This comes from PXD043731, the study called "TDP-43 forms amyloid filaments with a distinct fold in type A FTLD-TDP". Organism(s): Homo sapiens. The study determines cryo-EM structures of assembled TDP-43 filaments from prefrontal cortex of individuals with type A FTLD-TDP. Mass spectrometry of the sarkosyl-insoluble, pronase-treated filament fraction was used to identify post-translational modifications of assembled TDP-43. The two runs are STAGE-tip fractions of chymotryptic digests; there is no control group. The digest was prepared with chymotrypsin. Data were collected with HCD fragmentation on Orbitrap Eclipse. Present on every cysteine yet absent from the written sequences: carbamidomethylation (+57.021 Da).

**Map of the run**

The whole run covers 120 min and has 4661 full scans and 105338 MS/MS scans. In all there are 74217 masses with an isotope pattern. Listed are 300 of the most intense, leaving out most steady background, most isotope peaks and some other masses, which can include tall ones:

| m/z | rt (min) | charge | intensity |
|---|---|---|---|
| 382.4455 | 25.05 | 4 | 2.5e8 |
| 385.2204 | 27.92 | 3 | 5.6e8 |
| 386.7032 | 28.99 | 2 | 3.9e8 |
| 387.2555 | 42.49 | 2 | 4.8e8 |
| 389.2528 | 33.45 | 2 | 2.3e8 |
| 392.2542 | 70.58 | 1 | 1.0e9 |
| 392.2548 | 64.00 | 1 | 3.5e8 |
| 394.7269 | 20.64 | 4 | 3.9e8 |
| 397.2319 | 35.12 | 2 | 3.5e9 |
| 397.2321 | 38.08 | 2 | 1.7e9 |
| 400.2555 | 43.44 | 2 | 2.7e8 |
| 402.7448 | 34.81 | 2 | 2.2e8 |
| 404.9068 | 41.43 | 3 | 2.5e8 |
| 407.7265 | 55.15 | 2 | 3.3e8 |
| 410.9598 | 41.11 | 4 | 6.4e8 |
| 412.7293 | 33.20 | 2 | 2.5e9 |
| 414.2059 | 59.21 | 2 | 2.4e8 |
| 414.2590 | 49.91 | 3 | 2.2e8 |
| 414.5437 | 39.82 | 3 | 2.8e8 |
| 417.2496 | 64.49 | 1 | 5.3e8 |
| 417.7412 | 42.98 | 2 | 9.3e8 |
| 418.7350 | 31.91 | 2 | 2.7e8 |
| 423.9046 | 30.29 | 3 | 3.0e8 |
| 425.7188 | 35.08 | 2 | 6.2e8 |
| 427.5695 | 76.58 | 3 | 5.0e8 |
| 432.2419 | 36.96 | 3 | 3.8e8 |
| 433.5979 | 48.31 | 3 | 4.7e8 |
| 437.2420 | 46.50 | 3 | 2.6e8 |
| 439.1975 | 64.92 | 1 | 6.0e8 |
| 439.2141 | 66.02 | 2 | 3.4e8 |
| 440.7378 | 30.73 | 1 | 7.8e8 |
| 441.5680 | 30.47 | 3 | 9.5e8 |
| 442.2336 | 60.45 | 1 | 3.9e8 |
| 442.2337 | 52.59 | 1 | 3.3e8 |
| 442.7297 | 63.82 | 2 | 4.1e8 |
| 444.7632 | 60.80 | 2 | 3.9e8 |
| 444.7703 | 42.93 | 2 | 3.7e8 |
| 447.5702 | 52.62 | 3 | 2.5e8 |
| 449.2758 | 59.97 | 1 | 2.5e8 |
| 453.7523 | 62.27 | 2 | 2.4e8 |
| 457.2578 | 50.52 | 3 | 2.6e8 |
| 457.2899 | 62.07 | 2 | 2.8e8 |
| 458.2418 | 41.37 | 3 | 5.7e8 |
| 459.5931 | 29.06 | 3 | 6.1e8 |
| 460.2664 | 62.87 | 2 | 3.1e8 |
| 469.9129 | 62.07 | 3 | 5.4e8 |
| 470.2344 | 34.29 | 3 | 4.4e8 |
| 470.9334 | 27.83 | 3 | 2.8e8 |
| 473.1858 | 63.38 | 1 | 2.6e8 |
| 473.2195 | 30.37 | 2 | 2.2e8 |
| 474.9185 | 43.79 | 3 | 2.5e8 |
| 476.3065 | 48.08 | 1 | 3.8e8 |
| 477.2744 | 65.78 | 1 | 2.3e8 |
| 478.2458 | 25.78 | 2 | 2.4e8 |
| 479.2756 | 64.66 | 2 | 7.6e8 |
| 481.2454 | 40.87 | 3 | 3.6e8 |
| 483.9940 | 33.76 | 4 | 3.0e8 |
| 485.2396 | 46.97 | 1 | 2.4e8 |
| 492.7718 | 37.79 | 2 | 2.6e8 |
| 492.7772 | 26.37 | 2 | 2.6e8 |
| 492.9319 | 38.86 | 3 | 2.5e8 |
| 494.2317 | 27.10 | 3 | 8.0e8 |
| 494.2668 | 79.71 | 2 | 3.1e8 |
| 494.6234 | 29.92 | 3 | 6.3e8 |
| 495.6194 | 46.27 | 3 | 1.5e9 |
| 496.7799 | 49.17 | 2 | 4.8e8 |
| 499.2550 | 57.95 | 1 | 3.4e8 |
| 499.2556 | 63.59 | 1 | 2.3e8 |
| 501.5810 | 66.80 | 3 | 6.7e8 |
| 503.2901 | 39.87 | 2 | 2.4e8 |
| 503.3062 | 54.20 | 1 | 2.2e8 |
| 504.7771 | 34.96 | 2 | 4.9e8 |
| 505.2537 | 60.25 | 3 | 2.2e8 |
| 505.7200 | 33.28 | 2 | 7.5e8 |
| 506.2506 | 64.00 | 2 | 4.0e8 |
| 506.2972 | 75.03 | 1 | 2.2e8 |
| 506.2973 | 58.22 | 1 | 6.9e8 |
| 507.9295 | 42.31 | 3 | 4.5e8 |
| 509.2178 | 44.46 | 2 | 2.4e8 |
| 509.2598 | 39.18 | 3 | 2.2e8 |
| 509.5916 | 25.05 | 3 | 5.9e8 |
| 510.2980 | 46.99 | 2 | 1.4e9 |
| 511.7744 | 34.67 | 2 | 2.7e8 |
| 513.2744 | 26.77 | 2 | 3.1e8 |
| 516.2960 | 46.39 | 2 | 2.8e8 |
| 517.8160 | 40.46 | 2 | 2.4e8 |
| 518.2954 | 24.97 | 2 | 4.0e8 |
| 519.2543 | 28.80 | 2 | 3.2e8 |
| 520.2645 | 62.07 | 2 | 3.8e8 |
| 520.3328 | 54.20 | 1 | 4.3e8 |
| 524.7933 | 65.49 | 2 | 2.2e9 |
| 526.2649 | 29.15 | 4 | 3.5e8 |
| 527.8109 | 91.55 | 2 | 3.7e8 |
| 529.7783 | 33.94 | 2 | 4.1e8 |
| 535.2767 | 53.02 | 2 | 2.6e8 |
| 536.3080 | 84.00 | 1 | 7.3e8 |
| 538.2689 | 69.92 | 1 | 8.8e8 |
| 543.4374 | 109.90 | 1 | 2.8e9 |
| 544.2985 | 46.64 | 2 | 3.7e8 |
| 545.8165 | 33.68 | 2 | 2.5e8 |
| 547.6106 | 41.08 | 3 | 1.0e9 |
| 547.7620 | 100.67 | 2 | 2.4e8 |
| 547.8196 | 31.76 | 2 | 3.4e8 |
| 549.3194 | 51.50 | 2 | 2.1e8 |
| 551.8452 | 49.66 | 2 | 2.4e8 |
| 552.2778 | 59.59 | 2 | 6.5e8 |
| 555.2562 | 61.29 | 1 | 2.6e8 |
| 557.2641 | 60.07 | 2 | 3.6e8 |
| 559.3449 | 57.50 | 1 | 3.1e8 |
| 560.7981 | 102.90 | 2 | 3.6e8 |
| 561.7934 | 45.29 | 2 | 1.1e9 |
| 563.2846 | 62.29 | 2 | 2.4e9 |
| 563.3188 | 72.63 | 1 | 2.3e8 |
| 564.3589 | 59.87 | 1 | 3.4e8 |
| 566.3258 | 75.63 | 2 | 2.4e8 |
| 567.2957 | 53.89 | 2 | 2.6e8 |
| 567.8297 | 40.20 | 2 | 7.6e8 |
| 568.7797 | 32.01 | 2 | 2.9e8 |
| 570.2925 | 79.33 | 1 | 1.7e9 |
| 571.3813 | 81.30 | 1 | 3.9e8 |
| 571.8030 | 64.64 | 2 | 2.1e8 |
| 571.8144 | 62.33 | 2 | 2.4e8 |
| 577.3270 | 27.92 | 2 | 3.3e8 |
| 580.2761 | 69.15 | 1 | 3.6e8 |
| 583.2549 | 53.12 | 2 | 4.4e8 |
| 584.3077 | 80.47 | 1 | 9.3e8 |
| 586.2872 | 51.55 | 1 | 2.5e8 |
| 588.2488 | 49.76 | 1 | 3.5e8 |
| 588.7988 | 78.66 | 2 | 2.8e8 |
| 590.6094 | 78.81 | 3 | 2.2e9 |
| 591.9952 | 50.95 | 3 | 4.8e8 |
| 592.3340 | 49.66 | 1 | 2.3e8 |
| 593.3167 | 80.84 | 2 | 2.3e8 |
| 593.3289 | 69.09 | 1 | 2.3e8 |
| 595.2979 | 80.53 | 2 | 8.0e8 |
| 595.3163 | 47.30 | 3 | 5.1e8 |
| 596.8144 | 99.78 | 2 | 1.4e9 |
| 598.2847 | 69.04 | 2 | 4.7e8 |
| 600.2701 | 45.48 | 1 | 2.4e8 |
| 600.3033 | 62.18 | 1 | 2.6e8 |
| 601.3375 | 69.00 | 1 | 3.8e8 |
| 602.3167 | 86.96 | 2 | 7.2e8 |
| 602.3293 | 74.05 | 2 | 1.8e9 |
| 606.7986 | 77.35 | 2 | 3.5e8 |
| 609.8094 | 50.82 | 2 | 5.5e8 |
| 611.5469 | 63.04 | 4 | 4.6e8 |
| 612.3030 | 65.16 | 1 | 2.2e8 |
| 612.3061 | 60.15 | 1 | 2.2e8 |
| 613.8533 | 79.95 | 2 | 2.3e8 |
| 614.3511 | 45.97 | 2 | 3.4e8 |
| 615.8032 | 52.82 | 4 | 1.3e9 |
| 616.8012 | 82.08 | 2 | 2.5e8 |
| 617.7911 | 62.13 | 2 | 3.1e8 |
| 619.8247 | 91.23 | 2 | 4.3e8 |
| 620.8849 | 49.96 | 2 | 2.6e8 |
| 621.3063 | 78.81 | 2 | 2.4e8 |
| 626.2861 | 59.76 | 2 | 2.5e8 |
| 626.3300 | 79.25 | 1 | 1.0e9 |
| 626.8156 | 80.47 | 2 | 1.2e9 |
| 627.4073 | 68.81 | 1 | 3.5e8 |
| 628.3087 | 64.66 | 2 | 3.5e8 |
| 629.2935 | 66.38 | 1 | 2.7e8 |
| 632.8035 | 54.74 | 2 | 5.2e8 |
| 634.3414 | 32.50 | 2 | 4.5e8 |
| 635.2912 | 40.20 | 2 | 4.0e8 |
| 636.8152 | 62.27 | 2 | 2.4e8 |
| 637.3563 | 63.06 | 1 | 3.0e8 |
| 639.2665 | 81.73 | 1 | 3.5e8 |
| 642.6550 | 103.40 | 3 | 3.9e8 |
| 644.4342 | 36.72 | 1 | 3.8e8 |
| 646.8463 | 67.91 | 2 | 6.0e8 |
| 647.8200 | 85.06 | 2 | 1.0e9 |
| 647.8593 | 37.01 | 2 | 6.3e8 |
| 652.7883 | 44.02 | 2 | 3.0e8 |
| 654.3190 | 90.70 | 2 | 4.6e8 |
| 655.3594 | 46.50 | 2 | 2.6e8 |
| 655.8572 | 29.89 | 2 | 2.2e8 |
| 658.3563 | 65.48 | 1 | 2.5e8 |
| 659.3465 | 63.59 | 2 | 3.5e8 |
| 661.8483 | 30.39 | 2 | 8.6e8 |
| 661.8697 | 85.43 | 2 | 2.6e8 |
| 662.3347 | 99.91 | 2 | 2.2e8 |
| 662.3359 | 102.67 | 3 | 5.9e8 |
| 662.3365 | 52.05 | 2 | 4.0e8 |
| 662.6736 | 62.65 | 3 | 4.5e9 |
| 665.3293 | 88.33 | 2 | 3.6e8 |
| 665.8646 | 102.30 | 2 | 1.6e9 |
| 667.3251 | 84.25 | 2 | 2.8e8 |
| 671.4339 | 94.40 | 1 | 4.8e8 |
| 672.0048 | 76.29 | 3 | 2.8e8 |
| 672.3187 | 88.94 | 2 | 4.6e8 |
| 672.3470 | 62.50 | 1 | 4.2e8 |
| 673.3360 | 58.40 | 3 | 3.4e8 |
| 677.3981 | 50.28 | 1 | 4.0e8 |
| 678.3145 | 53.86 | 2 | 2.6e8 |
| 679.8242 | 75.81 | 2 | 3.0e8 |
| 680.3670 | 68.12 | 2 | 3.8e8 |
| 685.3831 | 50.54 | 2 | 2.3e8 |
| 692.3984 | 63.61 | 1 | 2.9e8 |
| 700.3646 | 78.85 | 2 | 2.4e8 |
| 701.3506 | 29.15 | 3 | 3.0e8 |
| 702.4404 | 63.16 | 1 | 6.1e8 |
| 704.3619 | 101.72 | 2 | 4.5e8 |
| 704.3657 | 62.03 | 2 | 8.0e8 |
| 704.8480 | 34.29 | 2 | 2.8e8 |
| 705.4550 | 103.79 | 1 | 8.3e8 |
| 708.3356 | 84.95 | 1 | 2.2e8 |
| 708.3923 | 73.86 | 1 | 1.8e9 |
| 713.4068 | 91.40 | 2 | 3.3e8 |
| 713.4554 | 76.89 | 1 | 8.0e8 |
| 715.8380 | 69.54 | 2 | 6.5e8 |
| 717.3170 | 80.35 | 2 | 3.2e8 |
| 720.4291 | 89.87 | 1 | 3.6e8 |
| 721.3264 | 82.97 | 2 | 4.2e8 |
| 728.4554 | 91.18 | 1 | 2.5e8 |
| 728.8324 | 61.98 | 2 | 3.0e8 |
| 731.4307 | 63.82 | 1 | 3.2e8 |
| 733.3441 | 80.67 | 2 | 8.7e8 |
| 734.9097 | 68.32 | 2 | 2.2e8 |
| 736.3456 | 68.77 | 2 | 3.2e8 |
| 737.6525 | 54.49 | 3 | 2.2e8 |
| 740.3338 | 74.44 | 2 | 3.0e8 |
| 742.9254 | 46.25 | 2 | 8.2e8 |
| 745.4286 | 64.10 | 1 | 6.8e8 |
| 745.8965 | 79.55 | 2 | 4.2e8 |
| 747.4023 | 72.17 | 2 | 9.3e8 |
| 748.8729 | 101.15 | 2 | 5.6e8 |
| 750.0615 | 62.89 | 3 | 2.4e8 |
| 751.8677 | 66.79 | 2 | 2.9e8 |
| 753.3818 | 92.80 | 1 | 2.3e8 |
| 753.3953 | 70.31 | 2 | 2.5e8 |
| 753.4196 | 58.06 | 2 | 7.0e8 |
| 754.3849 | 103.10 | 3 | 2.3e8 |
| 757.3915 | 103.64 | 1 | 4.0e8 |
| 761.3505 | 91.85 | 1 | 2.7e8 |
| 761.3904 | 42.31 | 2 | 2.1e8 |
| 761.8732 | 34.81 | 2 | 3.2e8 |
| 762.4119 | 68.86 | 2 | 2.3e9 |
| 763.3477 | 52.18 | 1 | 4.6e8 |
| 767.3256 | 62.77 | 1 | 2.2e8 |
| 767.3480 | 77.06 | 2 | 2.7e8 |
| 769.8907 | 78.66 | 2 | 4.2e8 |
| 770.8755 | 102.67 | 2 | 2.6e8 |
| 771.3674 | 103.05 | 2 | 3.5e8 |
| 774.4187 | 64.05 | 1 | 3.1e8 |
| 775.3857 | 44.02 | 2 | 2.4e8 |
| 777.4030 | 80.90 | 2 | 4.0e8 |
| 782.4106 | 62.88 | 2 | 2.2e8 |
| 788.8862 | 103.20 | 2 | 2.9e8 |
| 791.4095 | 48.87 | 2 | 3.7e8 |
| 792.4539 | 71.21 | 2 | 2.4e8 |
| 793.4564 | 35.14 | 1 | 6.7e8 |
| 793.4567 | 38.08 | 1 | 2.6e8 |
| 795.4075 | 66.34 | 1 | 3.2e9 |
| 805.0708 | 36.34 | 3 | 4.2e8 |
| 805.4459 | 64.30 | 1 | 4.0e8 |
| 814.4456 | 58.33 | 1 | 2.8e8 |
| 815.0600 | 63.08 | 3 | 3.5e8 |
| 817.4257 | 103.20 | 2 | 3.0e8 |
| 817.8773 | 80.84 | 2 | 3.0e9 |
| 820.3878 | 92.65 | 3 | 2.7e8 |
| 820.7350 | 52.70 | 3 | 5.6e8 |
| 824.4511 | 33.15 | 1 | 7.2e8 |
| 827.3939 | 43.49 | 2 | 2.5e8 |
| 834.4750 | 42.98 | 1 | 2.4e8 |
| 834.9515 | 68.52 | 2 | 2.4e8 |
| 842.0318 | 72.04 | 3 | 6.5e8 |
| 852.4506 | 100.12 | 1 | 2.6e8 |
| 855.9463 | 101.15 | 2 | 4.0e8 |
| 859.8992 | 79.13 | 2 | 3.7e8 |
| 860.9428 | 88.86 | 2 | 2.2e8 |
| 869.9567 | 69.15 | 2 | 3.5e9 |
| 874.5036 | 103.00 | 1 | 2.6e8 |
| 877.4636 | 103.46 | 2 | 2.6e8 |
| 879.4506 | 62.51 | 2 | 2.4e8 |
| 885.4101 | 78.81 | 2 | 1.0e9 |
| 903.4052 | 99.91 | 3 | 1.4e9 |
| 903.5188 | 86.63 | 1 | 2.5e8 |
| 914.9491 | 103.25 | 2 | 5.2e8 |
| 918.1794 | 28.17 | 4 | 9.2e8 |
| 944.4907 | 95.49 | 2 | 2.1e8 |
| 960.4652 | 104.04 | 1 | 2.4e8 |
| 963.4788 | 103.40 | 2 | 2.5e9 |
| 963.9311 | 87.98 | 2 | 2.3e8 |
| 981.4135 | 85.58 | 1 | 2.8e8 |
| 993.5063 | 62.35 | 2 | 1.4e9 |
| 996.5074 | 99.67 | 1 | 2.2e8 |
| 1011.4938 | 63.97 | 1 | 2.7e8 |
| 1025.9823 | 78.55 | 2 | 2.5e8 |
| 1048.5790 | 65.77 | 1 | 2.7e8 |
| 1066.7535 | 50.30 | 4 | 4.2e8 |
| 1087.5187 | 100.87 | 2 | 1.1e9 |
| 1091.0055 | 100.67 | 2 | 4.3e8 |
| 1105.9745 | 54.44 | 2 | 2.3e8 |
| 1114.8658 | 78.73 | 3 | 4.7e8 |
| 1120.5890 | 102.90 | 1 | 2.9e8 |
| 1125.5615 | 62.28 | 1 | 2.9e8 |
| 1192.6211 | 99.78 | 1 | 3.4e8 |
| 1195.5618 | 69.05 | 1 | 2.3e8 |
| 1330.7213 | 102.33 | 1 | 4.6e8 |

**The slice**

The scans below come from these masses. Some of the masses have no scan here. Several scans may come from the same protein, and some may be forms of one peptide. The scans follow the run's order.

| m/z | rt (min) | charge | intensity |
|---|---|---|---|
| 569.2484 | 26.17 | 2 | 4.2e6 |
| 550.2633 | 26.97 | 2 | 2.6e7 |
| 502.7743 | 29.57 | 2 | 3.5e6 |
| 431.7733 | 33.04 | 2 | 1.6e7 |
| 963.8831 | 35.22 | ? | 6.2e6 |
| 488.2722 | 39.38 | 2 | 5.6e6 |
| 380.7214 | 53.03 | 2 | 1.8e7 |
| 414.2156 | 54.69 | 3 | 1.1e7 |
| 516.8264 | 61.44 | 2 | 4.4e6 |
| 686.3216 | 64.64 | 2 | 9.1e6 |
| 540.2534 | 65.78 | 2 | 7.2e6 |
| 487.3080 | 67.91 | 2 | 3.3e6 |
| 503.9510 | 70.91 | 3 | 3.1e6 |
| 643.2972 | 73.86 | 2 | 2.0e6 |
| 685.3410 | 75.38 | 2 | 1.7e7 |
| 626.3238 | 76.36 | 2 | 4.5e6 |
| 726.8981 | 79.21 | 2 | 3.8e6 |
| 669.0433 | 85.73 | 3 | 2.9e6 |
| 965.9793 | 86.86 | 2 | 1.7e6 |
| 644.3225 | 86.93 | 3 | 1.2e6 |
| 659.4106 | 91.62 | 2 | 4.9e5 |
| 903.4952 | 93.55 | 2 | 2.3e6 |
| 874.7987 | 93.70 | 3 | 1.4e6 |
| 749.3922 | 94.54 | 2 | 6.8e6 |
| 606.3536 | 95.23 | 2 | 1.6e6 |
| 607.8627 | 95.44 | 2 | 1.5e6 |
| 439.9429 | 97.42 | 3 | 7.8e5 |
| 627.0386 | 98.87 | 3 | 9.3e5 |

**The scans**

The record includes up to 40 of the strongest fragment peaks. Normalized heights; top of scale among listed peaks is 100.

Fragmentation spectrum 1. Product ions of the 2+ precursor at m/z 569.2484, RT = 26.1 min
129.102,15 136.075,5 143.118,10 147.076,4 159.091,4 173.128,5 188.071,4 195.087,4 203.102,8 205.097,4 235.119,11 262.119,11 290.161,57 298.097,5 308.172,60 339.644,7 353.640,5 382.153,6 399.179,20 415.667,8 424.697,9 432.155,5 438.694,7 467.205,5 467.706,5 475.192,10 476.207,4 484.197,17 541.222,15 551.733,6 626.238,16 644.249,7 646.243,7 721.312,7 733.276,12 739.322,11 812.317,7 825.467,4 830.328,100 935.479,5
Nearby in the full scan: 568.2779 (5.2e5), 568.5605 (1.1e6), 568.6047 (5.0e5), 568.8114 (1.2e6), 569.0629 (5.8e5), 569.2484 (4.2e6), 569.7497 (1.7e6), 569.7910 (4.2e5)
Peak labels:
y7: 830.328
b3: 308.172
b3-H2O: 290.161
y3: 399.179
y8++: 484.197
int PSSCHG: 626.238
y6: 733.276
b7: 739.322
int HP: 235.119
y2: 262.119
y8-H2O++: 475.192
a2: 143.118
y7++: 415.667
y7-H2O: 812.317
b8++: 438.694
y5: 646.243
b7-H2O: 721.312
b9++ M+1: 467.706
int CH: 298.097
int PSSC: 432.155
b9++: 467.205
int HG: 195.087
y1: 205.097
imm(W): 159.091
Candidate sequences:
1. GIHPSSCHGW [99%]

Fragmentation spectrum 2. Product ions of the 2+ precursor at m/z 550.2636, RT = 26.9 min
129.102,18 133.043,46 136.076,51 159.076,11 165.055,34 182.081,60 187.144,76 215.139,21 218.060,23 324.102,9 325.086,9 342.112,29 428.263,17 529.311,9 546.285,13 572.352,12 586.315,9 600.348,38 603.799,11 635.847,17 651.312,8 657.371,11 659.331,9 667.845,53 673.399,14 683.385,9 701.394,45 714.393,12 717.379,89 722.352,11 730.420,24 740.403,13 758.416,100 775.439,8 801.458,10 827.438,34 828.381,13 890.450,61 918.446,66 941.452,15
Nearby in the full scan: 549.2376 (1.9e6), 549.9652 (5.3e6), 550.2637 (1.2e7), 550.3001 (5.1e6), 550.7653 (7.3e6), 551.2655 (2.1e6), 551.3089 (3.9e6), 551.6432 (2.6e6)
Peak labels:
b8: 758.416
b9: 918.446
a9: 890.450
y1: 182.081
imm(Y): 136.076
imm(C(cam)): 133.043
b7: 701.394
b6: 600.348
y2: 342.112
a8: 730.420
int GC: 218.060
b4: 428.263
y8: 941.452
a7: 673.399
b8-H2O: 740.403
a6: 572.352
b2: 159.076
b5: 529.311
y2-H2O: 324.102
b7-H2O: 683.385
Candidate sequences:
1. ASIRTATGCY [99%]

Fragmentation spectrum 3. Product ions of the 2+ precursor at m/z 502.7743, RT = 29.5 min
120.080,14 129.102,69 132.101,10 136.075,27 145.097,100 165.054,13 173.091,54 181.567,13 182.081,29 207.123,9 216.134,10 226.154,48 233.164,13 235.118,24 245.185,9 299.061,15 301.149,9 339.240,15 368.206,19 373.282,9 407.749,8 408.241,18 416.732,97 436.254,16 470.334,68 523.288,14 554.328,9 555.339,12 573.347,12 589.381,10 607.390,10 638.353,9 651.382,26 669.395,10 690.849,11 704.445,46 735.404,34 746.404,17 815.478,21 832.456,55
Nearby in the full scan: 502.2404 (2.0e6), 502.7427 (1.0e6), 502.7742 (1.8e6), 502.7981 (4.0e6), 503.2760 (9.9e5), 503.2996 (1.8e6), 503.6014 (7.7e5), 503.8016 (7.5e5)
Peak labels:
a2: 145.097
y7++: 416.732
y7: 832.456
b2: 173.091
y6: 735.404
y1: 182.081
imm(Y): 136.075
int PPLQSK: 651.382
y6++: 368.206
int PPLQ: 436.254
int PPLQS: 523.288
int SK: 216.134
int PLQSK: 554.328
y5: 638.353
Candidate sequences:
1. TAPPLQSKY [99%]

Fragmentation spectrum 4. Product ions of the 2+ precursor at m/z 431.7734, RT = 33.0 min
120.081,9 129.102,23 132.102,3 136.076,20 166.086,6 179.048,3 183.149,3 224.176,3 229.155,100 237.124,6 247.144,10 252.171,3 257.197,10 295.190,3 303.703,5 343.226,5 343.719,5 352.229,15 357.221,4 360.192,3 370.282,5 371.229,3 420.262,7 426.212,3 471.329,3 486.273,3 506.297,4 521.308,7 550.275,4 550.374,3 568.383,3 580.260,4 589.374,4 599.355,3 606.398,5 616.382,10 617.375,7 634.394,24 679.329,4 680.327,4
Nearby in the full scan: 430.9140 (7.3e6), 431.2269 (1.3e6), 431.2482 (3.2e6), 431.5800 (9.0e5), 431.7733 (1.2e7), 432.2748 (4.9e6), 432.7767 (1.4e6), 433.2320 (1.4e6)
Peak labels:
y2: 229.155
b5: 634.394
imm(Y): 136.076
b2: 257.197
b5-H2O: 616.382
a5: 606.398
b3: 370.282
b6-H2O++: 357.221
int KITY: 506.297
b4: 471.329
y1: 132.102
Candidate sequences:
1. KKITYPL [98%]

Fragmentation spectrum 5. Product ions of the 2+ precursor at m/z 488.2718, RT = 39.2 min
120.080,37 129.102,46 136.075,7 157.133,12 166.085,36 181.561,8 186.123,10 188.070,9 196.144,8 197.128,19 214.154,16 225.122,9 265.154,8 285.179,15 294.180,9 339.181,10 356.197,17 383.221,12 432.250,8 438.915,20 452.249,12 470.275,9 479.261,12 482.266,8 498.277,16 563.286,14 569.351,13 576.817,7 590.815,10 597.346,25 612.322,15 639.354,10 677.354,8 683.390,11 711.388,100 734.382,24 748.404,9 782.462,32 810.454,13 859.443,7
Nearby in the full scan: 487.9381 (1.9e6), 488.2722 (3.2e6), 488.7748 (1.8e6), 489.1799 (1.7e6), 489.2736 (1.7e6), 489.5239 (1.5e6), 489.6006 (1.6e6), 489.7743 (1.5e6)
Peak labels:
b6: 711.388
imm(F): 120.080
y1: 166.085
a7: 782.462
b5: 597.346
b6++: 356.197
b4: 498.277
a5: 569.351
b7: 810.454
parent-H2O++: 479.261
a6: 683.390
y6: 748.404
y2: 265.154
y7-NH3: 859.443
Candidate sequences:
1. VQRNVNVF [98%]

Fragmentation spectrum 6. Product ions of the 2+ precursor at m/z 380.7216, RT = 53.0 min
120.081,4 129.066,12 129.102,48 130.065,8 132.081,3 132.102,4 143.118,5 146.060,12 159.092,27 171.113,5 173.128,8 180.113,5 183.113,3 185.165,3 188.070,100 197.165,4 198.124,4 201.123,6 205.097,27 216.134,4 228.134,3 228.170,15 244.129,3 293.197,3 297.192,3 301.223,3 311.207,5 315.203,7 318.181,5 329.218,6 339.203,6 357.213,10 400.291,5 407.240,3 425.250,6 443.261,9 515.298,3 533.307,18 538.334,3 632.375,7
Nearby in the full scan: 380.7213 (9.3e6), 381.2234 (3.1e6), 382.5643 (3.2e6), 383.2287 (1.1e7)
Peak labels:
imm(W): 159.092
y1: 205.097
y4: 533.307
b2: 129.066
b5: 443.261
int VKS: 315.203
y5: 632.375
b5-H2O: 425.250
int KSL: 329.218
b4-NH3: 339.203
y2: 318.181
int KSL-H2O: 311.207
int VKS-H2O: 297.192
y4-H2O: 515.298
b3: 228.134
b6-H2O: 538.334
Candidate sequences:
1. GAVKSLW [99%]

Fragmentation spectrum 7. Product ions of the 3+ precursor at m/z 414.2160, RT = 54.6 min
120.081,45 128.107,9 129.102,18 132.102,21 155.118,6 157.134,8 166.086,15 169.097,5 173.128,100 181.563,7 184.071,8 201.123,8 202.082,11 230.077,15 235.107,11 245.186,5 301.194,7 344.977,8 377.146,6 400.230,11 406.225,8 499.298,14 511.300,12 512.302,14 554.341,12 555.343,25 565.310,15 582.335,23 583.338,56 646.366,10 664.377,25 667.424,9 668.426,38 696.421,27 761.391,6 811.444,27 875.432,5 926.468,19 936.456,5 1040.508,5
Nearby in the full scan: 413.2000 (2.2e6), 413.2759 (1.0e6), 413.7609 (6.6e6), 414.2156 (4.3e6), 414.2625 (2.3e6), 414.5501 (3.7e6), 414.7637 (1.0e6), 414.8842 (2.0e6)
Peak labels:
a2: 173.128
imm(F): 120.081
y6: 811.444
y5: 664.377
y7: 926.468
y1: 166.086
int ND: 230.077
y4: 565.310
int VRDK: 499.298
int ND-CO: 202.082
int RDK: 400.230
y5-H2O: 646.366
b2: 201.123
y6++: 406.225
int NDF: 377.146
y8: 1040.508
Candidate sequences:
1. TVNDFVRDKF [99%]

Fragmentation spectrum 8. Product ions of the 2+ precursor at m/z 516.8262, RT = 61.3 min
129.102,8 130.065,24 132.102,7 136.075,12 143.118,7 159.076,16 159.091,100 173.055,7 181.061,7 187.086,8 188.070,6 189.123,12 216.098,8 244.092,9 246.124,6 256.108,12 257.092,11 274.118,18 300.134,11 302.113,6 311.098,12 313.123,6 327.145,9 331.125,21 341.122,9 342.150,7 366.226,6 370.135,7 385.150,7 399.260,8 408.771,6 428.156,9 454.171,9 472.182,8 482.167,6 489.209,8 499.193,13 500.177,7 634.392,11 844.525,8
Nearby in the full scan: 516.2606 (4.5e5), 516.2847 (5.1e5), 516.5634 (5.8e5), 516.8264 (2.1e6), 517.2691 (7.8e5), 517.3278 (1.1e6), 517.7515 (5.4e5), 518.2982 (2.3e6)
Compared with scan 4, the neutral mass is about 170.11 Da heavier. Recurring here: that scan's b5 and y1. Moved by the same mass: scan 4's y2 to 399.260 (y4 here).
Peak labels:
y2: 189.123
imm(Y): 136.075
b5: 634.392
b7: 844.525
y4: 399.260
y1: 132.102
b6++: 366.226
Candidate sequences:
1. KKITYPLGL [90%]

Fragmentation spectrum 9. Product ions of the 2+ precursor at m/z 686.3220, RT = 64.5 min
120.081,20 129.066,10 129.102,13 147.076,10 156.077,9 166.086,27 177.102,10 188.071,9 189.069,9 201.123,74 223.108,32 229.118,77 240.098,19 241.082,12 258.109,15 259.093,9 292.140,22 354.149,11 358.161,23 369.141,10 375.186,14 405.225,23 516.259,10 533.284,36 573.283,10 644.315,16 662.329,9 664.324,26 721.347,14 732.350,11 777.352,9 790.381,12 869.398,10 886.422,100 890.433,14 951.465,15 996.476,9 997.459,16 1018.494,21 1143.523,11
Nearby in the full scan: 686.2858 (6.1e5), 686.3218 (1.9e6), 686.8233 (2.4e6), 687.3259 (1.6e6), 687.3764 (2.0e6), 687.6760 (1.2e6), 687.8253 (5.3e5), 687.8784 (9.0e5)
Peak labels:
y8: 886.422
b2: 229.118
a2: 201.123
int PGHLQ: 533.284
y2: 223.108
y1: 166.086
int PGHLQM: 664.324
int PGHL: 405.225
b3: 358.161
int PGH: 292.140
b9: 1018.494
imm(F): 120.081
int EQ-H2O: 240.098
y9-NH3: 997.459
int EQ: 258.109
b8: 890.433
int EE-H2O: 241.082
y10: 1143.523
y3: 354.149
y6: 732.350
y8-NH3: 869.398
b7: 777.352
int MG: 189.069
int EE: 259.093
Candidate sequences:
1. VEEQPGHLQMGF [99%]

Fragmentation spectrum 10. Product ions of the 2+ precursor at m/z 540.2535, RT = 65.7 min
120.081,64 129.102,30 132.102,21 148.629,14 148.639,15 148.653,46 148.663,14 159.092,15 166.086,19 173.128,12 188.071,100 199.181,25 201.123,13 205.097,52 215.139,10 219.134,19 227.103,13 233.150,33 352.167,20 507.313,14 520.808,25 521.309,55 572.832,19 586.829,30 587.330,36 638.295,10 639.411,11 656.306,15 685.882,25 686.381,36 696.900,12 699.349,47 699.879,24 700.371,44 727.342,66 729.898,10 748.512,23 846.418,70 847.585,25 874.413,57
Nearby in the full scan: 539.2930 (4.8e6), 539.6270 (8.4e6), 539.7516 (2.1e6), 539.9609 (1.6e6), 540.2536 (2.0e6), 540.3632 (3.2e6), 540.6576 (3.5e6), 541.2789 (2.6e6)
Peak labels:
a8: 846.418
b7: 727.342
imm(F): 120.081
b8: 874.413
y1: 205.097
a7: 699.349
y2: 352.167
imm(W): 159.092
b6: 656.306
b6-H2O: 638.295
Candidate sequences:
1. REEGPSAFW isolated at M+1 [85%]

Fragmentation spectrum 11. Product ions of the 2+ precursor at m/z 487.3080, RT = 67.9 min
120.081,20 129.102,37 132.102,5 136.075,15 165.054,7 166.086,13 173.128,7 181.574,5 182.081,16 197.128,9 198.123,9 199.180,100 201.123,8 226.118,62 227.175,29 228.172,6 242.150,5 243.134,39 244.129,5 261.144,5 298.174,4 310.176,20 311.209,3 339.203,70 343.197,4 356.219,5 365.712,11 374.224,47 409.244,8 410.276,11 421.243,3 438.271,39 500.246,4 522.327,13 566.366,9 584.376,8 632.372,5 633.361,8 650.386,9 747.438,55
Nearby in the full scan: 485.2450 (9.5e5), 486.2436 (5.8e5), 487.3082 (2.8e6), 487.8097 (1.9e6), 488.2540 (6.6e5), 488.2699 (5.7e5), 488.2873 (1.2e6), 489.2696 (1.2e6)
Peak labels:
a2: 199.180
int IPQ: 339.203
int PQ: 226.118
y6: 747.438
y6++: 374.224
int PQIV: 438.271
b2: 227.175
y2: 310.176
y1: 182.081
imm(Y): 136.075
y4: 522.327
y6-NH3++: 365.712
y5: 650.386
int PQIVK: 566.366
int PQ-CO: 198.123
y3: 409.244
y5-NH3: 633.361
int VK: 228.172
int QI: 242.150
Candidate sequences:
1. IIPQIVKY [98%]

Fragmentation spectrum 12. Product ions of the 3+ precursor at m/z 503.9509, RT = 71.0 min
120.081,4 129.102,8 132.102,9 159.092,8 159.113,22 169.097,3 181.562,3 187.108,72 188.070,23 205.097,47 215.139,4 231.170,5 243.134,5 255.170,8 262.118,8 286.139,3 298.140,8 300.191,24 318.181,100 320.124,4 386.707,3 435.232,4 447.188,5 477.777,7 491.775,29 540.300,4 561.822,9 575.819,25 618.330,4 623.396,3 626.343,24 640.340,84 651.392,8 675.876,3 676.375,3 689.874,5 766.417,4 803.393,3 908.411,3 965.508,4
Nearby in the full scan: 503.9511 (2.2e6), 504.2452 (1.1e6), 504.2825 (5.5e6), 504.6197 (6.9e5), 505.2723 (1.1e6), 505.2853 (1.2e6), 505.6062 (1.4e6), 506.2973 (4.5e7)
Peak labels:
b12++: 640.340
b9++: 491.775
b11++: 575.819
y1: 132.102
int PAE: 298.140
b13++: 689.874
y2: 231.170
b10++: 540.300
b9-NH3: 965.508
b8++: 435.232
y12-NH3++: 618.330
b7++: 386.707
Candidate sequences:
1. TRRDGSVPLPAEVL [99%]

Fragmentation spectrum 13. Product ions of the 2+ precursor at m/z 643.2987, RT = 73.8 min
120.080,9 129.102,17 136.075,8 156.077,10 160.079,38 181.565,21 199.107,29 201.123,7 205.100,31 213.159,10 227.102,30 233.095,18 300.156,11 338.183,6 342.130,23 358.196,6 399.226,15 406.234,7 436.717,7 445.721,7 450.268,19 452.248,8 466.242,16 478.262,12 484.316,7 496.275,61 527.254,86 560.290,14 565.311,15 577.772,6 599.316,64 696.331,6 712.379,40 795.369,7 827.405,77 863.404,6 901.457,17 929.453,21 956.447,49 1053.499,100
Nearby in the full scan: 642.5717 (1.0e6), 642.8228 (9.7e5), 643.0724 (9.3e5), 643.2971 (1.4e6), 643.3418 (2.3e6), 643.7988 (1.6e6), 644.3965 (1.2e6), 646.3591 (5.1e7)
Peak labels:
y8: 1053.499
y8++: 527.254
y6: 827.405
y7: 956.447
y5: 712.379
a2: 205.100
int PE: 227.102
int TP: 199.107
int PED: 342.130
b2: 233.095
y3: 466.242
y4: 565.311
imm(F): 120.080
imm(Y): 136.075
y2: 338.183
y9++: 577.772
Candidate sequences:
1. MTPEDFVQRY [99%]

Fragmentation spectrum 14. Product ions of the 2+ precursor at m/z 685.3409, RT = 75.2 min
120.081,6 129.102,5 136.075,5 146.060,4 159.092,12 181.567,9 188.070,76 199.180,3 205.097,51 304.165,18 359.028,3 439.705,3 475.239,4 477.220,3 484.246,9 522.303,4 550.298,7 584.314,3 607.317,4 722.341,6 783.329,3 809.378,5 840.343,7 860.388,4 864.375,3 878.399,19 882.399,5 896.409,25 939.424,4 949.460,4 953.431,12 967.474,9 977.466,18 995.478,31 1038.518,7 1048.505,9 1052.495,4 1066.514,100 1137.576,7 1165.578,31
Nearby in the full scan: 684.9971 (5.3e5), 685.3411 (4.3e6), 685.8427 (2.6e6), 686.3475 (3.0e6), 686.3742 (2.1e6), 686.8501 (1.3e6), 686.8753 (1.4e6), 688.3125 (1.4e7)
Peak labels:
b11: 1066.514
y1: 205.097
b10: 995.478
b12: 1165.578
b9: 896.409
b9-H2O: 878.399
b10-H2O: 977.466
y2: 304.165
imm(W): 159.092
b11-H2O: 1048.505
a11: 1038.518
b5: 550.298
b7: 722.341
b8: 809.378
b6: 607.317
a5: 522.303
y9-H2O: 939.424
a2: 199.180
b9-H2O++: 439.705
Candidate sequences:
1. ILGEHGDSSVAVW [99%]

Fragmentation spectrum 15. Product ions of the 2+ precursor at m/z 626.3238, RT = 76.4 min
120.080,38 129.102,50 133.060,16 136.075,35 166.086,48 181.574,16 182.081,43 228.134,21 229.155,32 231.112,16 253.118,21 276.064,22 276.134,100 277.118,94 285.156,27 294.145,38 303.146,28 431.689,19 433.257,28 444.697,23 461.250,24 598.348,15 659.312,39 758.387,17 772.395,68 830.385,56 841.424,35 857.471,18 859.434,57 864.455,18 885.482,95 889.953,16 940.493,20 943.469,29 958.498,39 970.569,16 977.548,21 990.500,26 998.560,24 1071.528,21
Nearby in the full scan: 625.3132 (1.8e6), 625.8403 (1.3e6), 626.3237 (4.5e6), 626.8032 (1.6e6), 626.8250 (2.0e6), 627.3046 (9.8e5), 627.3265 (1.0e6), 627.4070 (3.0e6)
Peak labels:
y2-H2O: 276.134
y2-NH3: 277.118
b8: 859.434
y1: 166.086
b9: 958.498
y2: 294.145
imm(F): 120.080
b8-H2O: 841.424
int NGI: 285.156
b9-H2O: 940.493
b7: 758.387
Candidate sequences:
1. VKNGIMDTVQF [90%]

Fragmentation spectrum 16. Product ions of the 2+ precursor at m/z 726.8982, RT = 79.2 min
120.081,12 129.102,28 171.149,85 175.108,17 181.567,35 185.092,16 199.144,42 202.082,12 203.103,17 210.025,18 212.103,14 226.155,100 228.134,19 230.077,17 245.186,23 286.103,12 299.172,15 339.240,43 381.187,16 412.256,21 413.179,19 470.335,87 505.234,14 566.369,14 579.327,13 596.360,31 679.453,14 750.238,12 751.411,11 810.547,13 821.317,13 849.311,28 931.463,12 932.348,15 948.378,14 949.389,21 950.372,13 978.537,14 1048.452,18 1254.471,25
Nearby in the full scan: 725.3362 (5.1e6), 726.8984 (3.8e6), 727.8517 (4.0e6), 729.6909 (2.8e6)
Peak labels:
y2: 245.186
b2: 230.077
y7: 810.547
a2: 202.082
Candidate sequences:
1. NDPNSNPKIVQLL isolated at M+1 [35%]

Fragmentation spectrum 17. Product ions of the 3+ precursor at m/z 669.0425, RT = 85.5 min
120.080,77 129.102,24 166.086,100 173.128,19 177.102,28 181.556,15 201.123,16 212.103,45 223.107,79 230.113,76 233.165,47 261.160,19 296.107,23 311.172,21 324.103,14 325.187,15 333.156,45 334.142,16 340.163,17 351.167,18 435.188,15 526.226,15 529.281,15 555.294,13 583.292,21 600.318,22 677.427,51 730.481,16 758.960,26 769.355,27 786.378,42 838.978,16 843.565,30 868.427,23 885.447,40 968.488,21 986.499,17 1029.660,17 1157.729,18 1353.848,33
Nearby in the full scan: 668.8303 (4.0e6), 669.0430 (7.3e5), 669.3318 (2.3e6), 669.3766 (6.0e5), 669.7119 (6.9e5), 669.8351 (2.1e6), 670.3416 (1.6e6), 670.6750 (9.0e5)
Peak labels:
b3: 230.113
y13++: 677.427
b3-H2O: 212.103
y13: 1353.848
y8: 843.565
y14++: 758.960
y1-H2O: 129.102
b4-H2O: 311.172
y11: 1157.729
y10: 1029.660
y2-NH3: 201.123
y7: 730.481
y15++: 838.978
int PVQ: 325.187
Candidate sequences:
1. GATVCYPVQSVIIAKVTAK [90%]

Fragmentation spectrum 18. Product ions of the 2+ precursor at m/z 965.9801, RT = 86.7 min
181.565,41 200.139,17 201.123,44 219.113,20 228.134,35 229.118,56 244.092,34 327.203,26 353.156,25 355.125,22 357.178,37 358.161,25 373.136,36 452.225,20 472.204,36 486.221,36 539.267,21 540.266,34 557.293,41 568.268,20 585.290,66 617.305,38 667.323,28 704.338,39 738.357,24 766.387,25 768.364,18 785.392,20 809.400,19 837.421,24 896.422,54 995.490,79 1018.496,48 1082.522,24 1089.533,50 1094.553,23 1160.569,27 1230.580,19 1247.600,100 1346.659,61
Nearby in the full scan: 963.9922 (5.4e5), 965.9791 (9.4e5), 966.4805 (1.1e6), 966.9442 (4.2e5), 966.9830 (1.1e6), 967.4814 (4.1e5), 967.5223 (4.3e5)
Peak labels:
y13: 1247.600
b5: 585.290
y14: 1346.659
b2: 229.118
y11: 1089.533
y10: 1018.496
a2: 201.123
a5: 557.293
y6: 704.338
y5: 617.305
int ENL: 357.178
int EENL: 486.221
b4: 472.204
int EEN: 373.136
int NL: 228.134
int EN: 244.092
y12: 1160.569
int NLV: 327.203
b3: 358.161
int SHQ: 353.156
int EEN-H2O: 355.125
int SHQV: 452.225
y13-NH3: 1230.580
int NL-CO: 200.139
Candidate sequences:
1. VEENLVSAAGGSISHQVSF [99%]

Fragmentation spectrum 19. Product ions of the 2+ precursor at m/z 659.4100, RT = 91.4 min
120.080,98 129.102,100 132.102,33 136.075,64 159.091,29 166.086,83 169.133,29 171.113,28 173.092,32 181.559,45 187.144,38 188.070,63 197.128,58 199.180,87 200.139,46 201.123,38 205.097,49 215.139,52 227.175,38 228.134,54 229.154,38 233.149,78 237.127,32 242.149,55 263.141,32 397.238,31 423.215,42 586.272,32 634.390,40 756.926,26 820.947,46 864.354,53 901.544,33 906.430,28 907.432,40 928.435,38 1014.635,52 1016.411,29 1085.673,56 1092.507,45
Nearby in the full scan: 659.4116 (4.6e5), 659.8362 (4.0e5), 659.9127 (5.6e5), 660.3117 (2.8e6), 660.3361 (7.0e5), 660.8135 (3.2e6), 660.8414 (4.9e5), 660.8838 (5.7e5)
Peak labels:
y2: 233.149
imm(Y): 136.075
b10: 1085.673
int GLA: 242.149
y2-H2O: 215.139
b9: 1014.635
b5: 634.390
y1: 132.102
b8: 901.544
Candidate sequences:
1. KKITYPLGLATL [90%]

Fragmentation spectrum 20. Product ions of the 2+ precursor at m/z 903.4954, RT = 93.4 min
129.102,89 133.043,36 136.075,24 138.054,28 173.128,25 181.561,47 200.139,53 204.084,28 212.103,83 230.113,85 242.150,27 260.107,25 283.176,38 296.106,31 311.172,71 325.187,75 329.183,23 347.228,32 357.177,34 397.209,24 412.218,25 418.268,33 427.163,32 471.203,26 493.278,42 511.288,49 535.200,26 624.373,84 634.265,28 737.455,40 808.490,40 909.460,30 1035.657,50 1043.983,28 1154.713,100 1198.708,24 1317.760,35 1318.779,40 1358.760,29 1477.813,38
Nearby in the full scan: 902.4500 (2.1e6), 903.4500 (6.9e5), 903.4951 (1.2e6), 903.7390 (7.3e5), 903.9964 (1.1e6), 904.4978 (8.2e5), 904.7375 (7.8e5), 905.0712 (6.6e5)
Peak labels:
y11: 1154.713
b3: 230.113
int PVQSVI: 624.373
b3-H2O: 212.103
int PVQ: 325.187
b4-H2O: 311.172
int PVQSV: 511.288
y13: 1477.813
imm(C(cam)): 133.043
y12: 1317.760
y4: 418.268
y3: 347.228
b6-H2O: 634.265
b5-H2O: 471.203
int PVQS: 412.218
imm(Y): 136.075
b4: 329.183
Candidate sequences:
1. GATVCYPVQSVIIAKVT [90%]

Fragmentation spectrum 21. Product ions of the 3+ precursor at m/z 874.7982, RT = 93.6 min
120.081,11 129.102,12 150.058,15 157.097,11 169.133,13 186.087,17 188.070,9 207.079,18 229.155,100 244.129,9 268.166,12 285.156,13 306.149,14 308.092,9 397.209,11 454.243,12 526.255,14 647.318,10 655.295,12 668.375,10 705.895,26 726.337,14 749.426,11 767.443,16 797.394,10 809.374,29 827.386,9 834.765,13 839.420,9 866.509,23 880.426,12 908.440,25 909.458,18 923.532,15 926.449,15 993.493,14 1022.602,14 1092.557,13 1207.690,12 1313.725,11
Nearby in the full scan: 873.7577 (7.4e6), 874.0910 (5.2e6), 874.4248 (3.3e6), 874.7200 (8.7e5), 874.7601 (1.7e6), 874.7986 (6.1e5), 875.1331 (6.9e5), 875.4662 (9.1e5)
Peak labels:
y2: 207.079
y1: 150.058
y3: 306.149
b10-H2O: 993.493
b11-H2O: 1092.557
y7: 647.318
b8: 839.420
Candidate sequences:
1. IAPVAEEEATVPNNKITVVGVGQVGM [60%]

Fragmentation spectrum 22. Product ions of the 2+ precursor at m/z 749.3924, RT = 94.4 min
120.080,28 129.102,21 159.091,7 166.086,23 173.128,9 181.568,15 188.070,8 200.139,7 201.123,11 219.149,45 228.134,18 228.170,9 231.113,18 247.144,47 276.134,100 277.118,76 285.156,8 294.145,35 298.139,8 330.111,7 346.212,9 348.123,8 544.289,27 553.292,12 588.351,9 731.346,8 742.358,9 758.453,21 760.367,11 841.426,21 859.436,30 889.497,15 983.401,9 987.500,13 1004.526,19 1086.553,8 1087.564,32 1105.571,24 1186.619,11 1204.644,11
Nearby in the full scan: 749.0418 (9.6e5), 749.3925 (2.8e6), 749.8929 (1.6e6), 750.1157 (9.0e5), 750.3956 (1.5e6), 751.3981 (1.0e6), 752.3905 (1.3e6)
Against scan 15, the neutral mass is about 246.14 Da heavier. The peaks in common include scan 15's y1 and y2. Shifted by that mass: that scan's b7 to 1004.526 (b9 here), b8 to 1105.571 (b10 here), b9 to 1204.644 (b11 here).
Peak labels:
y2-H2O: 276.134
y2-NH3: 277.118
b2: 247.144
a2: 219.149
y2: 294.145
b10-H2O: 1087.564
imm(F): 120.080
b10-H2O++: 544.289
b10: 1105.571
y1: 166.086
b7: 758.453
b9: 1004.526
int VQ: 228.134
b8: 889.497
b9-NH3: 987.500
b10++: 553.292
int TV: 201.123
b11: 1204.644
b11-H2O: 1186.619
b5: 588.351
int VK: 228.170
b3: 346.212
int TV-CO: 173.128
int MDT: 348.123
int NGI: 285.156
int MDT-H2O: 330.111
int VQ-CO: 200.139
Candidate sequences:
1. VFVKNGIMDTVQF [99%]

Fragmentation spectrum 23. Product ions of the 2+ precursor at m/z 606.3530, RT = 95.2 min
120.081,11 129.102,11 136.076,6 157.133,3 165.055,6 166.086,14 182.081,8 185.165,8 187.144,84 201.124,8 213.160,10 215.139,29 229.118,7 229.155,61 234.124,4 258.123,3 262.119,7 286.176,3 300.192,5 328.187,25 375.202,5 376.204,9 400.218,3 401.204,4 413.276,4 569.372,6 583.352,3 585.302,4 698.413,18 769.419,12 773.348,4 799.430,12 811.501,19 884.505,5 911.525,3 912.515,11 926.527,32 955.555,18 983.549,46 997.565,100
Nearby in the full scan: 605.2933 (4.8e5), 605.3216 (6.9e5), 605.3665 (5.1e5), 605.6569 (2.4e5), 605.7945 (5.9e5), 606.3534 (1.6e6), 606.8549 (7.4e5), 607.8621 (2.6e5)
Peak labels:
y9: 997.565
a2: 187.144
y2: 229.155
b9: 983.549
y8: 926.527
b2: 215.139
y7: 811.501
a9: 955.555
y6: 698.413
b7: 799.430
b8: 912.515
int DI-CO: 201.124
int DI: 229.118
y5: 569.372
y3: 300.192
b4: 401.204
y4: 413.276
b3: 286.176
b7++: 400.218
Candidate sequences:
1. TLADIERIAPL [99%]

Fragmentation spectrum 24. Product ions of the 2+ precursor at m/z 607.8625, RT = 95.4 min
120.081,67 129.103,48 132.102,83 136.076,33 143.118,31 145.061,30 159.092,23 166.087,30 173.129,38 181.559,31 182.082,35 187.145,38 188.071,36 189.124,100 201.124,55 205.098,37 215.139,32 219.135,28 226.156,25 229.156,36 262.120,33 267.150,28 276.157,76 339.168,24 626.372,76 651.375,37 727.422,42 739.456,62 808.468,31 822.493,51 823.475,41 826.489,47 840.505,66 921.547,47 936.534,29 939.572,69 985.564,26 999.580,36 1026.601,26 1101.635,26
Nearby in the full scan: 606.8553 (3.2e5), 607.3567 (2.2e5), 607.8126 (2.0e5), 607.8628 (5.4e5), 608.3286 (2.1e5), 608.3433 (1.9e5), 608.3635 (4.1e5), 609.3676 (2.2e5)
Peak labels:
y2: 189.124
y1: 132.102
b6: 626.372
y3: 276.157
b9: 939.572
b8: 840.505
b7: 739.456
int TV: 201.124
b8-H2O: 822.493
b8-NH3: 823.475
int TV-CO: 173.129
int IT-CO: 187.145
int IT: 215.139
int SG: 145.061
b10: 1026.601
y11: 1101.635
int PK: 226.156
Candidate sequences:
1. LPKMGVITVSGL [99%]

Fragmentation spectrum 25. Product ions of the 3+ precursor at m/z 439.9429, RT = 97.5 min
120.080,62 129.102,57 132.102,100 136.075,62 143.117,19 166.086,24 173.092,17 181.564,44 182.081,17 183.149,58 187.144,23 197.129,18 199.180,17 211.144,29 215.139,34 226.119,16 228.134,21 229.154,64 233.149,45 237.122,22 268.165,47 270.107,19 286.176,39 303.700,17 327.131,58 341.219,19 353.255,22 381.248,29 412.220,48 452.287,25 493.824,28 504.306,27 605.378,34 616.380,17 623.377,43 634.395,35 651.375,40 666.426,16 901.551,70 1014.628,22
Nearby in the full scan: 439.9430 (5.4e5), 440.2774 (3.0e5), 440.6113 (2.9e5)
Same neutral mass as scan 19, at another charge, but 6 min later. Recurring here: that scan's b5, b8, b9, y1 and y2.
Peak labels:
y1: 132.102
b8: 901.551
imm(Y): 136.075
b2++: 129.102
int PLG: 268.165
y2: 233.149
y3-H2O: 286.176
b5: 634.395
y2-H2O: 215.139
int PLGL: 381.248
int PLGLA: 452.287
b9: 1014.628
b3-NH3: 353.255
b5-H2O: 616.380
Candidate sequences:
1. KKITYPLGLATL [99%]

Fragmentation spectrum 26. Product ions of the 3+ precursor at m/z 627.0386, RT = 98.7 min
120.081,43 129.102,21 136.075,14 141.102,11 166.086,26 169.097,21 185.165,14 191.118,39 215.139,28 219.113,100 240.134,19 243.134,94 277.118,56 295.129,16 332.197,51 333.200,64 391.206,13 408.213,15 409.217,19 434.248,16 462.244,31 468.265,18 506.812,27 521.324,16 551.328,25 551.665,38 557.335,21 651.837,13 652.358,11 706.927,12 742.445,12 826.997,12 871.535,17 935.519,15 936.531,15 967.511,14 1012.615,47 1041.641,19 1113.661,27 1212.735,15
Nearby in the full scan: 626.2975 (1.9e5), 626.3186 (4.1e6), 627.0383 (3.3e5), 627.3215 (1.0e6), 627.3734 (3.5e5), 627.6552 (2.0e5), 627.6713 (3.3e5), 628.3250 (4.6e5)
Peak labels:
y9: 1012.615
y16+++ M+1: 551.665
y10: 1113.661
y9++: 506.812
y16+++: 551.328
y10++: 557.335
y11: 1212.735
y14++: 742.445
y13++: 706.927
Candidate sequences:
1. AGVPAASLVTPADVIKTRL [90%]

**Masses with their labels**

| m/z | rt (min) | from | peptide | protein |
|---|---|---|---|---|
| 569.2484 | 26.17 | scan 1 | GIHPSSCHGW | LDHB |
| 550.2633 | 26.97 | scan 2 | ASIRTATGCY | APOOL |
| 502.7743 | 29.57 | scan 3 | TAPPLQSKY | APOOL |
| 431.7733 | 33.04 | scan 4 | KKITYPL | APOOL |
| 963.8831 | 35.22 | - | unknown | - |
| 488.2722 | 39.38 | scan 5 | VQRNVNVF | LDHB |
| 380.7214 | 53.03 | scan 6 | GAVKSLW | APOOL |
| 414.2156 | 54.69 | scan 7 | TVNDFVRDKF | SLC25A12 (or a close relative) |
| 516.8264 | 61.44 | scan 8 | KKITYPLGL | APOOL |
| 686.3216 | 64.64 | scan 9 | VEEQPGHLQMGF | APOOL |
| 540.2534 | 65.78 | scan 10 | REEGPSAFW isolated at M+1 | SLC25A12 |
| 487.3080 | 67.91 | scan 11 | IIPQIVKY | LDHB |
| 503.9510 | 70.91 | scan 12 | TRRDGSVPLPAEVL | SLC25A12 |
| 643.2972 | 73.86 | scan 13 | MTPEDFVQRY | SLC25A12 |
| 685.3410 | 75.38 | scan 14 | ILGEHGDSSVAVW | LDHB |
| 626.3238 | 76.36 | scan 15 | VKNGIMDTVQF | APOOL |
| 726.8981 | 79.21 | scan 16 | NDPNSNPKIVQLL isolated at M+1 (only a guess) | SLC25A12, if the peptide is right |
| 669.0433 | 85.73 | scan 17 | GATVCYPVQSVIIAKVTAK | APOOL |
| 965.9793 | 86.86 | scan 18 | VEENLVSAAGGSISHQVSF | SLC25A12 |
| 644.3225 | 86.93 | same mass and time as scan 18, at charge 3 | VEENLVSAAGGSISHQVSF | SLC25A12 |
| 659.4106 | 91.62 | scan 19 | KKITYPLGLATL | APOOL |
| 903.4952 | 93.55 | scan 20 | GATVCYPVQSVIIAKVT | APOOL |
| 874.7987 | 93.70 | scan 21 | IAPVAEEEATVPNNKITVVGVGQVGM (uncertain) | LDHB, if the peptide is right |
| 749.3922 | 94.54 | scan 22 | VFVKNGIMDTVQF | APOOL |
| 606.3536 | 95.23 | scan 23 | TLADIERIAPL | SLC25A12 (or a close relative) |
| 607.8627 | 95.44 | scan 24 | LPKMGVITVSGL | APOOL |
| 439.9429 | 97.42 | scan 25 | KKITYPLGLATL | APOOL |
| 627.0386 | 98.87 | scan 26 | AGVPAASLVTPADVIKTRL | SLC25A12 |

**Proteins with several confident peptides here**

- Scans 1, 5, 11 and 14: 4 peptides of L-lactate dehydrogenase B chain (LDHB, P07195). These scans cover residues 111-118, 121-128 and 180-202 of its 334 residues. Scan 21 may belong here too.
- Scans 2, 3, 4, 6, 8, 9, 15, 17, 19, 20, 22, 24 and 25: 12 peptides of MICOS complex subunit MIC27 (APOOL, Q6UXV4). These scans cover residues 45-75, 84-96, 112-123, 136-166 and 177-183 of its 268 residues.
- Scans 7, 10, 12, 13, 18, 23 and 26: 7 peptides of Electrogenic aspartate/glutamate antiporter SLC25A12, mitochondrial (SLC25A12, O75746). These scans cover residues 34-43, 198-216, 285-295, 408-431, 528-546 and 569-577 of its 678 residues. 2 of the peptides could also come from a close relative. Scan 16 may belong here too.